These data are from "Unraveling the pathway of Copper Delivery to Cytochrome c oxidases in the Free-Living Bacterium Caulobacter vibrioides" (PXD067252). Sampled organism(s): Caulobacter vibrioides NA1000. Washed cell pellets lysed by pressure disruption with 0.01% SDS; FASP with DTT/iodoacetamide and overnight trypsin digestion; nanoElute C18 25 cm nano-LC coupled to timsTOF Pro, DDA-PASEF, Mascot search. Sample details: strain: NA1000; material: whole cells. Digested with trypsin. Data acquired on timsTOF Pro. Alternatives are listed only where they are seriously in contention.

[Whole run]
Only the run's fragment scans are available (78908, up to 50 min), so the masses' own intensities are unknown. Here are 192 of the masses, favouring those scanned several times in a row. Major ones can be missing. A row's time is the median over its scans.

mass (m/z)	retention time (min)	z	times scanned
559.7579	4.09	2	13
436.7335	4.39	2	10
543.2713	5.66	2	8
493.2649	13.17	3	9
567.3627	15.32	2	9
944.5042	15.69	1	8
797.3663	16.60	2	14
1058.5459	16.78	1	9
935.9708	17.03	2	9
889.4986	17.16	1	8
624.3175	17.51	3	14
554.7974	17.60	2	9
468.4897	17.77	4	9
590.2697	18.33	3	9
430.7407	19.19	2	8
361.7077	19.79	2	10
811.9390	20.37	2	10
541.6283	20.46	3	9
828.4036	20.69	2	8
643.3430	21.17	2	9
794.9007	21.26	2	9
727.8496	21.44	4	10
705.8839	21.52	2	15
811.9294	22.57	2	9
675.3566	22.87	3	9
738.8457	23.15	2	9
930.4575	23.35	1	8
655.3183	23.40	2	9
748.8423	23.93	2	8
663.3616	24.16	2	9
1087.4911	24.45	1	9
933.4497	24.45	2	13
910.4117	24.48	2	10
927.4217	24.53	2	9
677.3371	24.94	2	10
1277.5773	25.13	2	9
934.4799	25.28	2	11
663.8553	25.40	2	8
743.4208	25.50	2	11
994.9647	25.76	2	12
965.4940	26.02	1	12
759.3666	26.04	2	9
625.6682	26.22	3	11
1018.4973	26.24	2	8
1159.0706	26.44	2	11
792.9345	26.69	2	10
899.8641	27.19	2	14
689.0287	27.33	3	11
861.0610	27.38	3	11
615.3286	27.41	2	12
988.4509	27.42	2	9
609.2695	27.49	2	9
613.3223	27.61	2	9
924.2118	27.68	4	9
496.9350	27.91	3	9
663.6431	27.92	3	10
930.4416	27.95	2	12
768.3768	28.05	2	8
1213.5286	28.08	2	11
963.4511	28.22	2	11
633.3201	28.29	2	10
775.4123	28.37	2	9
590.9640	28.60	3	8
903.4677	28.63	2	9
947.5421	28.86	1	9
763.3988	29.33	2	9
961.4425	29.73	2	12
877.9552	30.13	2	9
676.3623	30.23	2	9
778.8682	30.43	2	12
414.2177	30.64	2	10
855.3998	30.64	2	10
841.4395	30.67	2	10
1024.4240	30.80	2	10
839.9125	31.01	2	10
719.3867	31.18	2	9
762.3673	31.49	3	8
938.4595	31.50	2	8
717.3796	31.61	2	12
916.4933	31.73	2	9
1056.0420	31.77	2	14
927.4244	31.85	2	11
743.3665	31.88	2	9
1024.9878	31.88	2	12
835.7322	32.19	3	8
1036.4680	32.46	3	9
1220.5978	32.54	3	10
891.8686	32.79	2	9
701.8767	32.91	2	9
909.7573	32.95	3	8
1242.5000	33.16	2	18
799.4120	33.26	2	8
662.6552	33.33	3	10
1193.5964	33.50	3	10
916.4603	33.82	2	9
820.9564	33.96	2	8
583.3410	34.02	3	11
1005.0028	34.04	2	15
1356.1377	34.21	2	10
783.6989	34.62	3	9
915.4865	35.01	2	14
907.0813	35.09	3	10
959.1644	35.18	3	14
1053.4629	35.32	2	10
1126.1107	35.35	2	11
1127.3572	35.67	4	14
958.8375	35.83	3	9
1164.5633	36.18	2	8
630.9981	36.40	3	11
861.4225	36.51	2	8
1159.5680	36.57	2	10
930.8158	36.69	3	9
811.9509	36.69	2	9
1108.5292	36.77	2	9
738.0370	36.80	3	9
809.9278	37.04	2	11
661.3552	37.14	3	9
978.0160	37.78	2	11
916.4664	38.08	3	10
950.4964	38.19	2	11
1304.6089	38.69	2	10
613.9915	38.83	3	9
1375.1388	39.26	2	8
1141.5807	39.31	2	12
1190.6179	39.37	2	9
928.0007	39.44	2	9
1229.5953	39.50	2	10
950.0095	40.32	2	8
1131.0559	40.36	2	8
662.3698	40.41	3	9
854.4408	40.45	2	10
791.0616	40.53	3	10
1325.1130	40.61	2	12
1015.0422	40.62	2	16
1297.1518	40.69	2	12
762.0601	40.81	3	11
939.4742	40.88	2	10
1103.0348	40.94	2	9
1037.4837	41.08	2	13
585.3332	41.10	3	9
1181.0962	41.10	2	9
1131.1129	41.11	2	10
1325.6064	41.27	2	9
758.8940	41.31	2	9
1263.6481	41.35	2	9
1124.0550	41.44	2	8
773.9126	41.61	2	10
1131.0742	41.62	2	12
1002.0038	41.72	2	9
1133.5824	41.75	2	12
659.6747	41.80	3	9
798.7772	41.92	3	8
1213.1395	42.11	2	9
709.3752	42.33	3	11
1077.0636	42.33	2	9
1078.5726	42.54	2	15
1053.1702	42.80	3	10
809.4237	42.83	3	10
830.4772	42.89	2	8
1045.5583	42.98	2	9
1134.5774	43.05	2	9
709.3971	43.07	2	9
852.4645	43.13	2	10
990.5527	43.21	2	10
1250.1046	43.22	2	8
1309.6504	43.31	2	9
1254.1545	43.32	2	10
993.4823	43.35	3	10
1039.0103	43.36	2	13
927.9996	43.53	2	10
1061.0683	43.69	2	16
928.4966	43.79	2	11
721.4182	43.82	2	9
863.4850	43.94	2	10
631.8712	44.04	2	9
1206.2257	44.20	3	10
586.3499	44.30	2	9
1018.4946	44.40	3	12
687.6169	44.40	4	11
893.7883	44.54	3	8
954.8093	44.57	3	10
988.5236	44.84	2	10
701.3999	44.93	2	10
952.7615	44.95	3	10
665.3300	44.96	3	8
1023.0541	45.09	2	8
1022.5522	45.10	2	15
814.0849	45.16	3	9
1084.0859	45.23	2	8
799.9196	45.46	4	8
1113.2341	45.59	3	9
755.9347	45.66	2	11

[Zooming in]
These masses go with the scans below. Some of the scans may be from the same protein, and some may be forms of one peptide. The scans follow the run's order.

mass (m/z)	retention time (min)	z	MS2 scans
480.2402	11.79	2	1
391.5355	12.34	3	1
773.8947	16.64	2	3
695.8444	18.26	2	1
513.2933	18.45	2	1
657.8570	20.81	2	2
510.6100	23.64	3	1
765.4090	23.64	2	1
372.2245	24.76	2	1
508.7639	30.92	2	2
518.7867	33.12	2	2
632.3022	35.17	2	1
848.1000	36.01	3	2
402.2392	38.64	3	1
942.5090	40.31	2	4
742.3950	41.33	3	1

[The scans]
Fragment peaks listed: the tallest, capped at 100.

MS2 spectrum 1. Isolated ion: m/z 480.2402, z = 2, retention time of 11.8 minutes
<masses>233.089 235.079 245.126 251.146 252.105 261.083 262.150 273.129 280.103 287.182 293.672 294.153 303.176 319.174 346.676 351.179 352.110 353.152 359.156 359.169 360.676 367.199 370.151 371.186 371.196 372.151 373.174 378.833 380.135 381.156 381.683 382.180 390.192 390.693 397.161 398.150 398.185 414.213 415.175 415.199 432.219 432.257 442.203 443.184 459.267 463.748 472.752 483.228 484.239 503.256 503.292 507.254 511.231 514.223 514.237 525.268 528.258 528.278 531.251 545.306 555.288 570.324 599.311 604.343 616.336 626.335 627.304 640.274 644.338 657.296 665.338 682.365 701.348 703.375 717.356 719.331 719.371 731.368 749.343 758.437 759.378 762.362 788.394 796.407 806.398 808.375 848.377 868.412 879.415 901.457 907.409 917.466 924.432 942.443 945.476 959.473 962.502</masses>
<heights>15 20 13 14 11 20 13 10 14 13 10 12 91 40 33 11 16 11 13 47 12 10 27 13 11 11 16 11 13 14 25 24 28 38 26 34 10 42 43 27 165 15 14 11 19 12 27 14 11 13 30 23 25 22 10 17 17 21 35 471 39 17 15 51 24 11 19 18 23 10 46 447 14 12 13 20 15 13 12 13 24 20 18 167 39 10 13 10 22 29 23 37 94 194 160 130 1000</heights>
Proposed peptide: YNHLEQR
Certainty: 0.99
Source protein: Ferrichrome-iron receptor (CCNA_01856, A0A0H3C999)
Explained peaks: 261.083 (b2-NH3); 303.176 (y2); 390.192 (y6-NH3++); 397.161 (b3-H2O); 398.150 (b3-NH3); 414.213 (y3-H2O); 415.175 (b3); 415.199 (y3-NH3); 432.219 (y3); 511.231 (b4-NH3); 528.258 (b4); 528.278 (y4-NH3); 545.306 (y4); 640.274 (b5-NH3); 657.296 (b5); 665.338 (y5-NH3); 682.365 (y5); 796.407 (y6); 959.473 (precursor)

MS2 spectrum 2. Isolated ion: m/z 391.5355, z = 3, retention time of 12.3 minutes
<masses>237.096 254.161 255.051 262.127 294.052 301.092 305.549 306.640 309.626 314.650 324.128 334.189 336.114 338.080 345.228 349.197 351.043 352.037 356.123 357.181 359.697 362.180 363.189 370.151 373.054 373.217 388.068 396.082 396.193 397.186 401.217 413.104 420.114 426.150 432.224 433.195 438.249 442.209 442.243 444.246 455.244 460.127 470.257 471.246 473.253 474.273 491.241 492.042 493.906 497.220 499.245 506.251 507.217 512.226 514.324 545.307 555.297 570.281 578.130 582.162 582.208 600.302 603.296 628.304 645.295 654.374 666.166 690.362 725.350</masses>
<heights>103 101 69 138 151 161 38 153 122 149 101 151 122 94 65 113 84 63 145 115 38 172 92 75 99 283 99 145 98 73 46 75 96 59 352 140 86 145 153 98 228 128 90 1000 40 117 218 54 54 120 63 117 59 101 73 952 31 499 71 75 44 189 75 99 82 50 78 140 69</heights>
Compared with scan 1, this peptide measures about 213.12 Da heavier. Recurring here: scan 1's y3 and y4. Moved by the same mass: that scan's b3 to 628.304 (b5 here).
Proposed peptide: GRYNHLEQR
Certainty: 0.85
Source protein: Ferrichrome-iron receptor (CCNA_01856, A0A0H3C999)
Explained peaks: 314.650 (b5++); 349.197 (a3); 432.224 (y3); 471.246 (y7-H2O++); 491.241 (b4); 545.307 (y4); 600.302 (a5); 628.304 (b5)

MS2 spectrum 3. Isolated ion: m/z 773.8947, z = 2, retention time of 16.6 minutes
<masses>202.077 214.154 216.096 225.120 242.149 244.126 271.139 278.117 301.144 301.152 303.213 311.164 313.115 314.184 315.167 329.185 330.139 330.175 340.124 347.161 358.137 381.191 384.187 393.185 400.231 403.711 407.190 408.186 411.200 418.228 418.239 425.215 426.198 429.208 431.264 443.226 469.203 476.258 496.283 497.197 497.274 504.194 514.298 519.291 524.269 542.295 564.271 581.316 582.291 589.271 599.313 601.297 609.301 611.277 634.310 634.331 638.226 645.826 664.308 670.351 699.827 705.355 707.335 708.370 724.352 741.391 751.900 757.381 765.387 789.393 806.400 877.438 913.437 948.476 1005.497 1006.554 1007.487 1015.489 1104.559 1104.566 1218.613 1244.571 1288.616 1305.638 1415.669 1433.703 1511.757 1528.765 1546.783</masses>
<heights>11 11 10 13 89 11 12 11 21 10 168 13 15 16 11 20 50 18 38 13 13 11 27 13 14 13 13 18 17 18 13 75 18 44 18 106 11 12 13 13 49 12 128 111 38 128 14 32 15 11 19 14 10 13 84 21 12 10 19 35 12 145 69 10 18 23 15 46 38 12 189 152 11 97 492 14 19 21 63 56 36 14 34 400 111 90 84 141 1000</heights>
Proposed peptide: IQSNVGAATADTDKR
Certainty: 0.99
Source protein: Ferrichrome-iron receptor (CCNA_01856, A0A0H3C999)
Explained peaks: 214.154 (a2); 225.120 (b2-NH3); 242.149 (b2); 271.139 (int. NVG); 301.152 (int. SNV); 303.213 (y2); 315.167 (int. AATA); 329.185 (b3); 330.139 (int. QSN); 400.231 (y3-H2O); 403.711 (y7++); 418.239 (y3); 425.215 (b4-H2O); 426.198 (b4-NH3); 429.208 (int. QSNV); 443.226 (b4); 514.298 (a5); 519.291 (y4); 542.295 (b5); 582.291 (b6-NH3); 599.313 (b6); 601.297 (y12-NH3++); 634.310 (y5); 670.351 (b7); 705.355 (y6); 724.352 (b8-NH3); 741.391 (b8); 765.387 (precursor-NH3++); 806.400 (y7); 877.438 (y8); 948.476 (y9); 1005.497 (y10); 1104.566 (y11); 1218.613 (y12); 1244.571 (b13); 1288.616 (y13-NH3); 1305.638 (y13); 1415.669 (y14-H2O); 1433.703 (y14); 1546.783 (precursor)

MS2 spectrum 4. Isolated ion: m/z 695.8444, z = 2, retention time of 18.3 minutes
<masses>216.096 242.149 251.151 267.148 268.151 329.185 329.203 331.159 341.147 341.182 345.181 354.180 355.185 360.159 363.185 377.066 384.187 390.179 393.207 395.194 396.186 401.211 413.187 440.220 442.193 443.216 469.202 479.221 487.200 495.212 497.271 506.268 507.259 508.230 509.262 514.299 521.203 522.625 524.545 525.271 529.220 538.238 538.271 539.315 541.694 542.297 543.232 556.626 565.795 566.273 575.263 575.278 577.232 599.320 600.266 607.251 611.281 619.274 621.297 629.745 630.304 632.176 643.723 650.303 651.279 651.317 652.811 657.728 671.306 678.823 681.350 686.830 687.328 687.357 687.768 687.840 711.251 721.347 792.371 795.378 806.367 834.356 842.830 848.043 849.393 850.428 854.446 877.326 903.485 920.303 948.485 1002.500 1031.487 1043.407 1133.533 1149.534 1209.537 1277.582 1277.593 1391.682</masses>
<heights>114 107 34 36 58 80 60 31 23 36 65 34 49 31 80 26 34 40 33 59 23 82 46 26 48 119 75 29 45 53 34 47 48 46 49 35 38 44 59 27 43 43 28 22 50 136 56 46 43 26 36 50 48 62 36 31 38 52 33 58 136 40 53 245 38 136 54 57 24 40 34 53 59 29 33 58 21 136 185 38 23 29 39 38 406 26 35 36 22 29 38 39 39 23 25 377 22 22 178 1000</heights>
Against scan 3, the neutral mass is about 156.10 Da lighter. Shared peaks include scan 3's b2, b3, b4, b5 and b6. Moved by the same mass: scan 3's y4 to 363.185 (y3 here), y7 to 650.303 (y6 here), y8 to 721.347 (y7 here), y9 to 792.371 (y8 here), y10 to 849.393 (y9 here).
Proposed peptide: IQSNVGAATADTDK
Certainty: 0.99
Source protein: Ferrichrome-iron receptor (CCNA_01856, A0A0H3C999)
Explained peaks: 242.149 (b2); 329.185 (b3); 345.181 (y3-H2O); 363.185 (y3); 443.216 (b4); 514.299 (a5); 525.271 (b5-NH3); 542.297 (b5); 566.273 (y12-H2O++); 575.278 (y12++); 599.320 (b6); 630.304 (y13-H2O++); 650.303 (y6); 686.830 (precursor-H2O++); 687.328 (precursor-NH3++); 721.347 (y7); 792.371 (y8); 849.393 (y9); 1149.534 (y12); 1277.593 (y13)

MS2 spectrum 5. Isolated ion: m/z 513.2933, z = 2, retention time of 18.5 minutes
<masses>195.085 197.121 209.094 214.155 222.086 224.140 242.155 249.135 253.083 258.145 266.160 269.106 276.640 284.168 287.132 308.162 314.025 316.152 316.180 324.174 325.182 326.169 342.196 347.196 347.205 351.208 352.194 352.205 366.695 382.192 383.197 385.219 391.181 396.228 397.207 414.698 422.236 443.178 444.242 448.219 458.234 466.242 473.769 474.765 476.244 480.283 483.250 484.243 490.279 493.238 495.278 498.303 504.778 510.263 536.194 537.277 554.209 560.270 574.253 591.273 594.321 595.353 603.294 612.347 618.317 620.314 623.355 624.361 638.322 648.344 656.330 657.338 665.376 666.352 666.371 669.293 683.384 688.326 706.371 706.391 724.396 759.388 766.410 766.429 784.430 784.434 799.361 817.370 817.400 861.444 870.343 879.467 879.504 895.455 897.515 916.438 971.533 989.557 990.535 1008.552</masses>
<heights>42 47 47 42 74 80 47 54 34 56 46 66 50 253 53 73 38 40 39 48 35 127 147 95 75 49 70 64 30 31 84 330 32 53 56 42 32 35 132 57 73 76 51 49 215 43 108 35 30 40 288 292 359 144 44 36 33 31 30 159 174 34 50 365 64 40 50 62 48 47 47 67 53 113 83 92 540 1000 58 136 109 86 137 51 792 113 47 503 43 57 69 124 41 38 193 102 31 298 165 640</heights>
Proposed peptide: QLTANLTHK
Certainty: 0.99
Source protein: Ferrichrome-iron receptor (CCNA_01856, A0A0H3C999)
Explained peaks: 214.155 (a2); 224.140 (b2-H2O); 266.160 (y2-H2O); 284.168 (y2); 287.132 (int. TAN); 326.169 (b3-NH3); 342.196 (y6++); 385.219 (y3); 396.228 (b4-H2O); 397.207 (b4-NH3); 466.242 (int. NLTH); 498.303 (y4); 504.778 (precursor-NH3++); 510.263 (b5-H2O); 612.347 (y5); 623.355 (b6-H2O); 665.376 (y6-H2O); 666.352 (y6-NH3); 683.384 (y6); 724.396 (b7-H2O); 784.430 (y7); 879.467 (b8); 879.504 (y8-H2O); 897.515 (y8)

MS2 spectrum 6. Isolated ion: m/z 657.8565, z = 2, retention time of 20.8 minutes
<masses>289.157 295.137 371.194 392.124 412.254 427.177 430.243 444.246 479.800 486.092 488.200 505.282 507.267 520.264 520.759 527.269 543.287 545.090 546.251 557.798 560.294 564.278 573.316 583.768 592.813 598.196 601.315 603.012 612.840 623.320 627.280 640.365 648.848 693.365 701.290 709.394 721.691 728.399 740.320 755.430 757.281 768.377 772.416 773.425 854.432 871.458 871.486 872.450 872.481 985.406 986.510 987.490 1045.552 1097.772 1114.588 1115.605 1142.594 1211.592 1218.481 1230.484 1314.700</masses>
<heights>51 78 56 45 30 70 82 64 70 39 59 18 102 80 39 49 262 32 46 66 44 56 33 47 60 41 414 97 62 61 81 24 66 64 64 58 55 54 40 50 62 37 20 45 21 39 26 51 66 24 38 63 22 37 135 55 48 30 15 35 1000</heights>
Proposed peptide: ISKDNTLPVGDR
Certainty: 0.90
Source protein: Ferrichrome-iron receptor (CCNA_01856, A0A0H3C999)
Explained peaks: 444.246 (b4); 543.287 (y5); 557.798 (y10++); 601.315 (y11++); 648.848 (precursor-H2O++); 772.416 (b7); 854.432 (y8-NH3); 871.458 (y8); 986.510 (y9); 1114.588 (y10); 1314.700 (precursor)

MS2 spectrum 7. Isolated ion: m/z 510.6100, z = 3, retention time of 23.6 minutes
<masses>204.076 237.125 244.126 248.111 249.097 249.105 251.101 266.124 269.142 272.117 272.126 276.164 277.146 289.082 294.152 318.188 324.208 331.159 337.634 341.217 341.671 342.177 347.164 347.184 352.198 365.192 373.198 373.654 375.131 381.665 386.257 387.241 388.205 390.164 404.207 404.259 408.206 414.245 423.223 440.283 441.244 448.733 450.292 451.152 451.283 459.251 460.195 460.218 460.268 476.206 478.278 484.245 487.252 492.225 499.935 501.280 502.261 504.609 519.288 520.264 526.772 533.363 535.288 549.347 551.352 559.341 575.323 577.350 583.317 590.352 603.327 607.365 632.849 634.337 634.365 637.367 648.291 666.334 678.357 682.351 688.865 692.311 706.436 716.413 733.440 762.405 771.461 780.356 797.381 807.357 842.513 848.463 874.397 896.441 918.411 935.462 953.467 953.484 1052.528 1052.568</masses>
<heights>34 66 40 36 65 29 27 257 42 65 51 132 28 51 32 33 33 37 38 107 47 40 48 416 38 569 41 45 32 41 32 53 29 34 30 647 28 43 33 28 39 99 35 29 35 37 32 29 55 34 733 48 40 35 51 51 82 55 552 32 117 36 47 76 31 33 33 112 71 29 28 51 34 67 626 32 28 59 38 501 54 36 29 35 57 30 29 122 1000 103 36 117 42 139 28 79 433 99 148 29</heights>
Proposed peptide: HQVLVGVDYDKTR
Certainty: 0.99
Source protein: Ferrichrome-iron receptor (CCNA_01856, A0A0H3C999)
Explained peaks: 248.111 (b2-H2O); 249.097 (b2-NH3); 266.124 (b2); 272.126 (int. GVD); 276.164 (y2); 341.217 (int. QVL); 347.184 (b3-H2O); 365.192 (b3); 386.257 (y3-H2O); 387.241 (y3-NH3); 404.259 (y3); 440.283 (int. QVLV); 448.733 (y7++); 460.268 (b4-H2O); 478.278 (b4); 501.280 (y4-H2O); 502.261 (y4-NH3); 504.609 (precursor-H2O+++); 519.288 (y4); 526.772 (y9++); 549.347 (a5); 559.341 (b5-H2O); 577.350 (b5); 583.317 (y10++); 632.849 (y11++); 634.365 (b6); 678.357 (b12++); 682.351 (y5); 716.413 (b7-NH3); 733.440 (b7); 780.356 (y6-NH3); 797.381 (y6); 848.463 (b8); 896.441 (y7); 935.462 (y8-H2O); 953.467 (y8); 1052.528 (y9)

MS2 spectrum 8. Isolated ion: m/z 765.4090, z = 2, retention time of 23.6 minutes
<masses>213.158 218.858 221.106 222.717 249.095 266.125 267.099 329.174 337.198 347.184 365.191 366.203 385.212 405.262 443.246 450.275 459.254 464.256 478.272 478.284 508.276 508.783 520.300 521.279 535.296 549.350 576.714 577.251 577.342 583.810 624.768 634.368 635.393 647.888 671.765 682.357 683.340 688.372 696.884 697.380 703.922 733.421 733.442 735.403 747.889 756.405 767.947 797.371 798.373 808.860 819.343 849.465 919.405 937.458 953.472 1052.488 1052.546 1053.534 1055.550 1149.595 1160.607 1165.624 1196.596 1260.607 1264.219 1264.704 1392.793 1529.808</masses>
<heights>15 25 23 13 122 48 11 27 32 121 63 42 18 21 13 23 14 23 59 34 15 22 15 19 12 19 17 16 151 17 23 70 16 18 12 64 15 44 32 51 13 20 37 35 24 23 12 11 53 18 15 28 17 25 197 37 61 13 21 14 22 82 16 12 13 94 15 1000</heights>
The same neutral mass as scan 7, at another charge and at about the same time. Shared peaks include scan 7's b4, b5, b6, b7, y5, y6, y8 and y9.
Proposed peptide: HQVLVGVDYDKTR
Certainty: 0.99
Source protein: Ferrichrome-iron receptor (CCNA_01856, A0A0H3C999)
Explained peaks: 249.095 (b2-NH3); 266.125 (b2); 337.198 (a3); 347.184 (b3-H2O); 365.191 (b3); 478.272 (b4); 549.350 (a5); 577.342 (b5); 634.368 (b6); 682.357 (y5); 688.372 (y12-NH3++); 696.884 (y12++); 697.380 (y12++ isotope); 733.442 (b7); 756.405 (precursor-H2O++); 797.371 (y6); 953.472 (y8); 1052.546 (y9); 1165.624 (y10); 1264.704 (y11); 1529.808 (precursor)

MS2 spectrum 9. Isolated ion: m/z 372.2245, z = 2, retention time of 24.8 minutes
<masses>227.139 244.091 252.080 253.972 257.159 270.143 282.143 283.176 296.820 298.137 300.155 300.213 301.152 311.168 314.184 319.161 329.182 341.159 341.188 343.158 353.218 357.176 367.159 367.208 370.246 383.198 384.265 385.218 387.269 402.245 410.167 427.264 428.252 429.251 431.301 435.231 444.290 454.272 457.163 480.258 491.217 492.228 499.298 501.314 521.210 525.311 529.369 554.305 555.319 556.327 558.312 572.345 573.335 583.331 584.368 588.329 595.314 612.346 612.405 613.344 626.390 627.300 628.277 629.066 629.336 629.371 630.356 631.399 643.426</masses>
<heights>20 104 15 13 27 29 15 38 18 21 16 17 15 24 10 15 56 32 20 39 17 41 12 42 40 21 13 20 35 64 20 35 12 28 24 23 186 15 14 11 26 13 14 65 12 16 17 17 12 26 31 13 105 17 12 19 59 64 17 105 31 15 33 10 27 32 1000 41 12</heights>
Proposed peptide: LGEGLVR
Certainty: 0.95
Source protein: Ferrichrome-iron receptor (CCNA_01856, A0A0H3C999)
Explained peaks: 244.091 (int. GEG); 257.159 (y2-NH3); 282.143 (b3-H2O); 300.155 (b3); 329.182 (a4); 357.176 (b4); 370.246 (y3-NH3); 387.269 (y3); 427.264 (y4-NH3); 444.290 (y4); 555.319 (y5-H2O); 573.335 (y5); 612.346 (y6-H2O); 630.356 (y6)

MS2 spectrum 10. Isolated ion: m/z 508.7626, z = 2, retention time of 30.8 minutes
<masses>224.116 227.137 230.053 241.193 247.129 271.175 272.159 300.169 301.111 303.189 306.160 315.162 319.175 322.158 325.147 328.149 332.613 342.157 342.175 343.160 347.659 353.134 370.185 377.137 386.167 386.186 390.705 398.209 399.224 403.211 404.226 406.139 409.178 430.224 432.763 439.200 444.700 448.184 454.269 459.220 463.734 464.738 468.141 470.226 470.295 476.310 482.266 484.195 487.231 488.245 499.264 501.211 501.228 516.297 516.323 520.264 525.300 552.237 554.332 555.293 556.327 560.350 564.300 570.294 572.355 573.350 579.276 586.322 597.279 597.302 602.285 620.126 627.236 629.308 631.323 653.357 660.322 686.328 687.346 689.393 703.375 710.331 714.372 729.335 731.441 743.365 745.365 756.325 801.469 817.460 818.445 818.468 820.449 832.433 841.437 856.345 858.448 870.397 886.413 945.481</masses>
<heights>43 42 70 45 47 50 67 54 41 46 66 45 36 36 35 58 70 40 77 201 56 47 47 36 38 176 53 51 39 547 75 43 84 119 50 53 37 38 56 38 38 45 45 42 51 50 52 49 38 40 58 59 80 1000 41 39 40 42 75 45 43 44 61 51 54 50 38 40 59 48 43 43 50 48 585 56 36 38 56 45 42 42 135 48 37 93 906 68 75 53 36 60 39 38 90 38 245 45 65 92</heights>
Proposed peptide: ASLNDLPMR
Certainty: 0.99
Source protein: 2OG-Fe(II) oxygenase-related protein (CCNA_02972, A0A0H3CBX2)
Explained peaks: 272.159 (b3); 306.160 (y2); 343.160 (int. LND); 386.186 (y3-NH3); 403.211 (y3); 501.228 (b5); 516.297 (y4); 631.323 (y5); 745.365 (y6); 858.448 (y7); 945.481 (y8)

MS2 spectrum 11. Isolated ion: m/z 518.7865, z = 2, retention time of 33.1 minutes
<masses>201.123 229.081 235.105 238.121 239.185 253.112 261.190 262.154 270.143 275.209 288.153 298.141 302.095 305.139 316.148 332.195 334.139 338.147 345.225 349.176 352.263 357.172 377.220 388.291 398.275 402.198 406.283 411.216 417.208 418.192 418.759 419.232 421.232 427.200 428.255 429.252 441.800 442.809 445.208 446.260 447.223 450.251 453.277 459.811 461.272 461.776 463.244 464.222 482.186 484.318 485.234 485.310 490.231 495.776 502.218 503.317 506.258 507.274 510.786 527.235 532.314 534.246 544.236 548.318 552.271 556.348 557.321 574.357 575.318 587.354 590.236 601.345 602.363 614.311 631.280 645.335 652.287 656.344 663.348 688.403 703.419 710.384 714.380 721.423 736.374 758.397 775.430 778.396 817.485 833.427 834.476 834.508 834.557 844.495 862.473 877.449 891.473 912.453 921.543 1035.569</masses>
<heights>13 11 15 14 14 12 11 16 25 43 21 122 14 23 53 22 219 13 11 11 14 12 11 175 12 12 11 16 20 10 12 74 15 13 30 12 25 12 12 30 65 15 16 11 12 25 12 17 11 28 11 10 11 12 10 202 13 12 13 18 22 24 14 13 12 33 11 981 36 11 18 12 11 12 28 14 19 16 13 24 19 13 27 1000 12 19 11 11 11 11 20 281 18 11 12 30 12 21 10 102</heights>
Proposed peptide: DSLFADLKK
Certainty: 0.99
Source protein: 2OG-Fe(II) oxygenase-related protein (CCNA_02972, A0A0H3CBX2)
Explained peaks: 201.123 (int. SL); 275.209 (y2); 288.153 (a3); 298.141 (b3-H2O); 316.148 (b3); 332.195 (int. LFA); 334.139 (int. FAD); 388.291 (y3); 419.232 (int. SLFA); 445.208 (b4-H2O); 447.223 (int. LFAD); 461.272 (y8++); 485.310 (y4-H2O); 503.317 (y4); 506.258 (a5); 534.246 (b5); 556.348 (y5-H2O); 557.321 (y5-NH3); 574.357 (y5); 631.280 (b6-H2O); 703.419 (y6-H2O); 721.423 (y6); 817.485 (y7-NH3); 834.508 (y7); 921.543 (y8)

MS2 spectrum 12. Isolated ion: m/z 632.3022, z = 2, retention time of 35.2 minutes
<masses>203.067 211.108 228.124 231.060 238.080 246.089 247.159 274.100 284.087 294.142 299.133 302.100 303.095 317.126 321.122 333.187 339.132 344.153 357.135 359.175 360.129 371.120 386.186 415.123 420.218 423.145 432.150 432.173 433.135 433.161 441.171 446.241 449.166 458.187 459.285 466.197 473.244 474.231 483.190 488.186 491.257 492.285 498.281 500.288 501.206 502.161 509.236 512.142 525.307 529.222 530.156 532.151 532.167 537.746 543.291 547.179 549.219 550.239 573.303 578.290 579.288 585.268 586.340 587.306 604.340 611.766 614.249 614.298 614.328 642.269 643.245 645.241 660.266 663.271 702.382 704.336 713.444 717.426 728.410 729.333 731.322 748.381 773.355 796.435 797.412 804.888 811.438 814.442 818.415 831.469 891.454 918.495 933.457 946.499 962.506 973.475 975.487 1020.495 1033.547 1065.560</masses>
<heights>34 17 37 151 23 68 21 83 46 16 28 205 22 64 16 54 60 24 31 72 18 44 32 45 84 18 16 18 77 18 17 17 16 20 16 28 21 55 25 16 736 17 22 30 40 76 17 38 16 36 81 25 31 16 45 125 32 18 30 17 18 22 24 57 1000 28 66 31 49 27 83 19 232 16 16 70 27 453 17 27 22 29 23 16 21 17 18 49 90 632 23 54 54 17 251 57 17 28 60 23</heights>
Proposed peptide: DDAMNLIASSAR
Certainty: 0.99
Source protein: Histidine phosphotransferase ChpT (chpT, A0A0H3CDR5)
Explained peaks: 203.067 (a2); 231.060 (b2); 246.089 (int. MN); 274.100 (a3); 284.087 (b3-H2O); 302.100 (b3); 317.126 (int. AMN); 333.187 (y3); 359.175 (int. MNL); 415.123 (b4-H2O); 420.218 (y4); 433.135 (b4); 473.244 (y5-H2O); 474.231 (y5-NH3); 491.257 (y5); 530.156 (b5-NH3); 547.179 (b5); 586.340 (y6-H2O); 587.306 (y6-NH3); 604.340 (y6); 643.245 (b6-NH3); 660.266 (b6); 717.426 (y7); 773.355 (b7); 814.442 (y8-NH3); 831.469 (y8); 962.506 (y9); 1033.547 (y10)

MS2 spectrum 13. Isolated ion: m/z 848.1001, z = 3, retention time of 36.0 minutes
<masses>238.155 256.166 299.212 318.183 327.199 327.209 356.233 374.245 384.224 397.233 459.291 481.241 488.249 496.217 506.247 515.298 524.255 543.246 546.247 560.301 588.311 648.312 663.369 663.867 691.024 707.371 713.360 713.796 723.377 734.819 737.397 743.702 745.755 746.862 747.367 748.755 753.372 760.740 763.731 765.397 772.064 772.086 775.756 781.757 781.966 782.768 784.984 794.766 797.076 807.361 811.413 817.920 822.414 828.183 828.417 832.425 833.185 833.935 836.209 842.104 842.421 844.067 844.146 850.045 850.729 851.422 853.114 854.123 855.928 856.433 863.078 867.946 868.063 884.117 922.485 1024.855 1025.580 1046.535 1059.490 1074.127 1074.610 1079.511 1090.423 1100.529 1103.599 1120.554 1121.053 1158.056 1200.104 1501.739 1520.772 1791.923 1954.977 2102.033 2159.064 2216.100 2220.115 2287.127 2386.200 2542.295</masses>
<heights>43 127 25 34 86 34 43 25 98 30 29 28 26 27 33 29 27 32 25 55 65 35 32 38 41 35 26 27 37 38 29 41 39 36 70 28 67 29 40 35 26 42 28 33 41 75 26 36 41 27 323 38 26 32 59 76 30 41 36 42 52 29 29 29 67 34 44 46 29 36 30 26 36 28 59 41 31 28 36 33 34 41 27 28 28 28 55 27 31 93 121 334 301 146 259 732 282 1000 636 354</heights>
Proposed peptide: GVVAGGFYGITPKPETSQSYEGGLK
Certainty: 0.99
Source protein: Ferrichrome-iron receptor (CCNA_01856, A0A0H3C999)
Explained peaks: 238.155 (b3-H2O); 256.166 (b3); 327.199 (b4); 374.245 (y4); 384.224 (b5); 588.311 (b7); 648.312 (y12++); 663.867 (b14-H2O++); 737.397 (b15++); 753.372 (y7); 811.413 (y15++); 822.414 (b17-H2O++); 842.104 (precursor-H2O+++); 842.421 (precursor-NH3+++); 867.946 (y16++); 1520.772 (y14); 1791.923 (y17); 1954.977 (y18); 2102.033 (y19); 2159.064 (y20); 2216.100 (y21); 2287.127 (y22); 2386.200 (y23); 2542.295 (precursor)

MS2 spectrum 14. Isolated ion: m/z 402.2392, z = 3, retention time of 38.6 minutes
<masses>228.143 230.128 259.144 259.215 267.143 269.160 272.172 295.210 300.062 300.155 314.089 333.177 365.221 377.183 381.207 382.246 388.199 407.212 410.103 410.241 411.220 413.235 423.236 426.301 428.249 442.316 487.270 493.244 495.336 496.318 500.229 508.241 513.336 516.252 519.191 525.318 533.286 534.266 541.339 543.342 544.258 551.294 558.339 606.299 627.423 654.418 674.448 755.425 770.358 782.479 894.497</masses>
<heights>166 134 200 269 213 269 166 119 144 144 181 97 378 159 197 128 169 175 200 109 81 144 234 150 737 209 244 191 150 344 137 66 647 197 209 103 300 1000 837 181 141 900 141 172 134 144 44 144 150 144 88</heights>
Proposed peptide: KLADLLQFTR
Certainty: 0.90
Source protein: Histidine phosphotransferase ChpT (chpT, A0A0H3CDR5)
Explained peaks: 259.144 (y2-NH3); 267.143 (y4-H2O++); 295.210 (b3-H2O); 300.155 (int. LAD); 377.183 (int. QFT); 410.241 (b4-H2O); 423.236 (y3); 428.249 (b4); 533.286 (y4-H2O); 534.266 (y4-NH3); 541.339 (b5); 551.294 (y4); 654.418 (b6); 782.479 (b7)

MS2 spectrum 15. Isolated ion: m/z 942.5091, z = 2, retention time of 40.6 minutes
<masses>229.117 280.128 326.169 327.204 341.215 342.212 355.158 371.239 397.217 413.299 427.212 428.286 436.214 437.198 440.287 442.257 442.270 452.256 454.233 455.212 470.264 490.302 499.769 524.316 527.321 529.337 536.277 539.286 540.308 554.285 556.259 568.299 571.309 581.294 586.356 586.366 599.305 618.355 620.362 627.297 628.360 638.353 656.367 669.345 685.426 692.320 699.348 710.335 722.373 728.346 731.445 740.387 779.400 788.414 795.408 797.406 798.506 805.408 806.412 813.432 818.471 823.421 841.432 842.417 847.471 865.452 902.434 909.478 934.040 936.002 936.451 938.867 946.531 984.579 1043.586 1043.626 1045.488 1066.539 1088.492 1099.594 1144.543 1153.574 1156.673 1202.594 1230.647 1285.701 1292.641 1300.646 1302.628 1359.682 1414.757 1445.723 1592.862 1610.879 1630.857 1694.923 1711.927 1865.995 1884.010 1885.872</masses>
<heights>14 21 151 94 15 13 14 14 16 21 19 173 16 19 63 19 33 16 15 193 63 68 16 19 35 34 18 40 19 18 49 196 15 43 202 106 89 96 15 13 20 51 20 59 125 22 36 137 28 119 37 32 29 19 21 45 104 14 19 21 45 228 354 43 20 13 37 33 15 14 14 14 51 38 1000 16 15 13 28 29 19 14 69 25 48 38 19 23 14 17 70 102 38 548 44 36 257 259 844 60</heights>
Proposed peptide: TATPVEEIPQSIQTLTR
Certainty: 0.99
Source protein: Ferrichrome-iron receptor (CCNA_01856, A0A0H3C999)
Explained peaks: 229.117 (int. VE); 326.169 (int. PVE); 371.239 (y3-H2O); 442.270 (a5); 452.256 (b5-H2O); 455.212 (int. PVEE); 470.264 (b5); 490.302 (y4); 568.299 (int. PVEEI); 571.309 (a6); 581.294 (b6-H2O); 599.305 (b6); 618.355 (y5); 710.335 (b7-H2O); 728.346 (b7); 731.445 (y6); 813.432 (a8); 818.471 (y7); 823.421 (b8-H2O); 841.432 (b8); 847.471 (y15-H2O++); 946.531 (y8); 1043.586 (y9); 1066.539 (b10); 1153.574 (b11); 1156.673 (y10); 1285.701 (y11); 1414.757 (y12); 1592.862 (y14-H2O); 1610.879 (y14); 1694.923 (y15-NH3); 1711.927 (y15); 1884.010 (precursor)
Likely co-fragmented peptide: GVVALSEMDGEIVGTPAIK (2+), giving 327.204 (b4); 428.286 (y4); 440.287 (b5); 527.321 (b6); 529.337 (y5); 586.356 (y6); 656.367 (b7); 685.426 (y7); 798.506 (y8); 902.434 (b9); 984.579 (y10); 1088.492 (b11); 1099.594 (y11); 1230.647 (y12); 1300.646 (b13); 1359.682 (y13)

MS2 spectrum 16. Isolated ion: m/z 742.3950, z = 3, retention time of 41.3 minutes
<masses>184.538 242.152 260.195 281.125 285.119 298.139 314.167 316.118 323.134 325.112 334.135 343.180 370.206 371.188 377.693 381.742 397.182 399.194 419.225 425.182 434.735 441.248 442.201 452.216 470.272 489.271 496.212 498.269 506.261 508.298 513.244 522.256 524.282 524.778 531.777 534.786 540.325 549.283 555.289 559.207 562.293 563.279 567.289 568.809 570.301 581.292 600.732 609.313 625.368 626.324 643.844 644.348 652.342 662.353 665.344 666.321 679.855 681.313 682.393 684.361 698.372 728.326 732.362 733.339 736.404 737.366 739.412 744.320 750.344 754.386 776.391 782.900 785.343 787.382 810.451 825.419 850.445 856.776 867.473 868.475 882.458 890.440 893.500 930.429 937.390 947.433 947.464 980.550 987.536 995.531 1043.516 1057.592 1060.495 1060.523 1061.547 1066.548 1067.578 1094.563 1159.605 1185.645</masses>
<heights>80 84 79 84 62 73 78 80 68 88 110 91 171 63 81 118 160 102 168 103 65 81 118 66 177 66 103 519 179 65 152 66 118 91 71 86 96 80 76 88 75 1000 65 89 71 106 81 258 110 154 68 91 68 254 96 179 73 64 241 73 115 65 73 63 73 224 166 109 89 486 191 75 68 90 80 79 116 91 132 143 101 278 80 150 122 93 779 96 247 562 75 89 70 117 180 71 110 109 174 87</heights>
Proposed peptide: NAAGGAALGAIAGAVIGNNVGSGSAGK
Certainty: 0.99
Source protein: Outer membrane protein (CCNA_03669, A0A0H3CC64)
Explained peaks: 242.152 (int. ALG); 419.225 (y5); 425.182 (b6-NH3); 442.201 (b6); 496.212 (b7-NH3); 506.261 (y6); 513.244 (b7); 522.256 (y12-NH3++); 563.279 (y7); 626.324 (b8); 644.348 (y15++); 662.353 (y8); 665.344 (b9-H2O); 666.321 (b9-NH3); 679.855 (y16++); 736.404 (y17++); 737.366 (b10-NH3); 754.386 (b10); 776.391 (y9); 850.445 (b11-NH3); 867.473 (b11); 868.475 (b11 isotope); 890.440 (y10); 930.429 (y11-NH3); 947.464 (y11); 995.531 (b13); 1043.516 (y12-NH3); 1060.523 (y12); 1066.548 (b14); 1159.605 (y13)

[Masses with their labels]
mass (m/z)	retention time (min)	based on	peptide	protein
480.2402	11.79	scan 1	YNHLEQR	Ferrichrome-iron receptor (A0A0H3C999)
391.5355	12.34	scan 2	GRYNHLEQR	Ferrichrome-iron receptor (A0A0H3C999)
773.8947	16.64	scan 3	IQSNVGAATADTDKR	Ferrichrome-iron receptor (A0A0H3C999)
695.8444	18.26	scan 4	IQSNVGAATADTDK	Ferrichrome-iron receptor (A0A0H3C999)
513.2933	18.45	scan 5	QLTANLTHK	Ferrichrome-iron receptor (A0A0H3C999)
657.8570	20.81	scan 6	ISKDNTLPVGDR	Ferrichrome-iron receptor (A0A0H3C999)
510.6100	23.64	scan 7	HQVLVGVDYDKTR	Ferrichrome-iron receptor (A0A0H3C999)
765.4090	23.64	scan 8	HQVLVGVDYDKTR	Ferrichrome-iron receptor (A0A0H3C999)
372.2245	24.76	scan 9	LGEGLVR	Ferrichrome-iron receptor (A0A0H3C999)
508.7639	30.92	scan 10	ASLNDLPMR	2OG-Fe(II) oxygenase-related protein (A0A0H3CBX2)
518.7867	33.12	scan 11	DSLFADLKK	2OG-Fe(II) oxygenase-related protein (A0A0H3CBX2)
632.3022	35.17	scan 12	DDAMNLIASSAR	chpT
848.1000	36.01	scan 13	GVVAGGFYGITPKPETSQSYEGGLK	Ferrichrome-iron receptor (A0A0H3C999)
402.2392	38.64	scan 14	KLADLLQFTR	chpT
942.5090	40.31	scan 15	TATPVEEIPQSIQTLTR	Ferrichrome-iron receptor (A0A0H3C999)
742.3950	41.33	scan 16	NAAGGAALGAIAGAVIGNNVGSGSAGK	Outer membrane protein (A0A0H3CC64)

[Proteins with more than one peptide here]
- Scans 1, 2, 3, 4, 5, 6, 7, 8, 9, 13 and 15: 10 peptides of Ferrichrome-iron receptor (CCNA_01856, A0A0H3C999). These scans cover residues 92-108, 282-290, 327-335, 393-412, 481-495, 522-546 and 615-626 of its 732 residues.
- Scans 10 and 11: 2 peptides of 2OG-Fe(II) oxygenase-related protein (CCNA_02972, A0A0H3CBX2). These scans cover residues 59-76 of its 206 residues.
- Scans 12 and 14: 2 peptides of Histidine phosphotransferase ChpT (chpT, A0A0H3CDR5). These scans cover residues 59-80 of its 225 residues.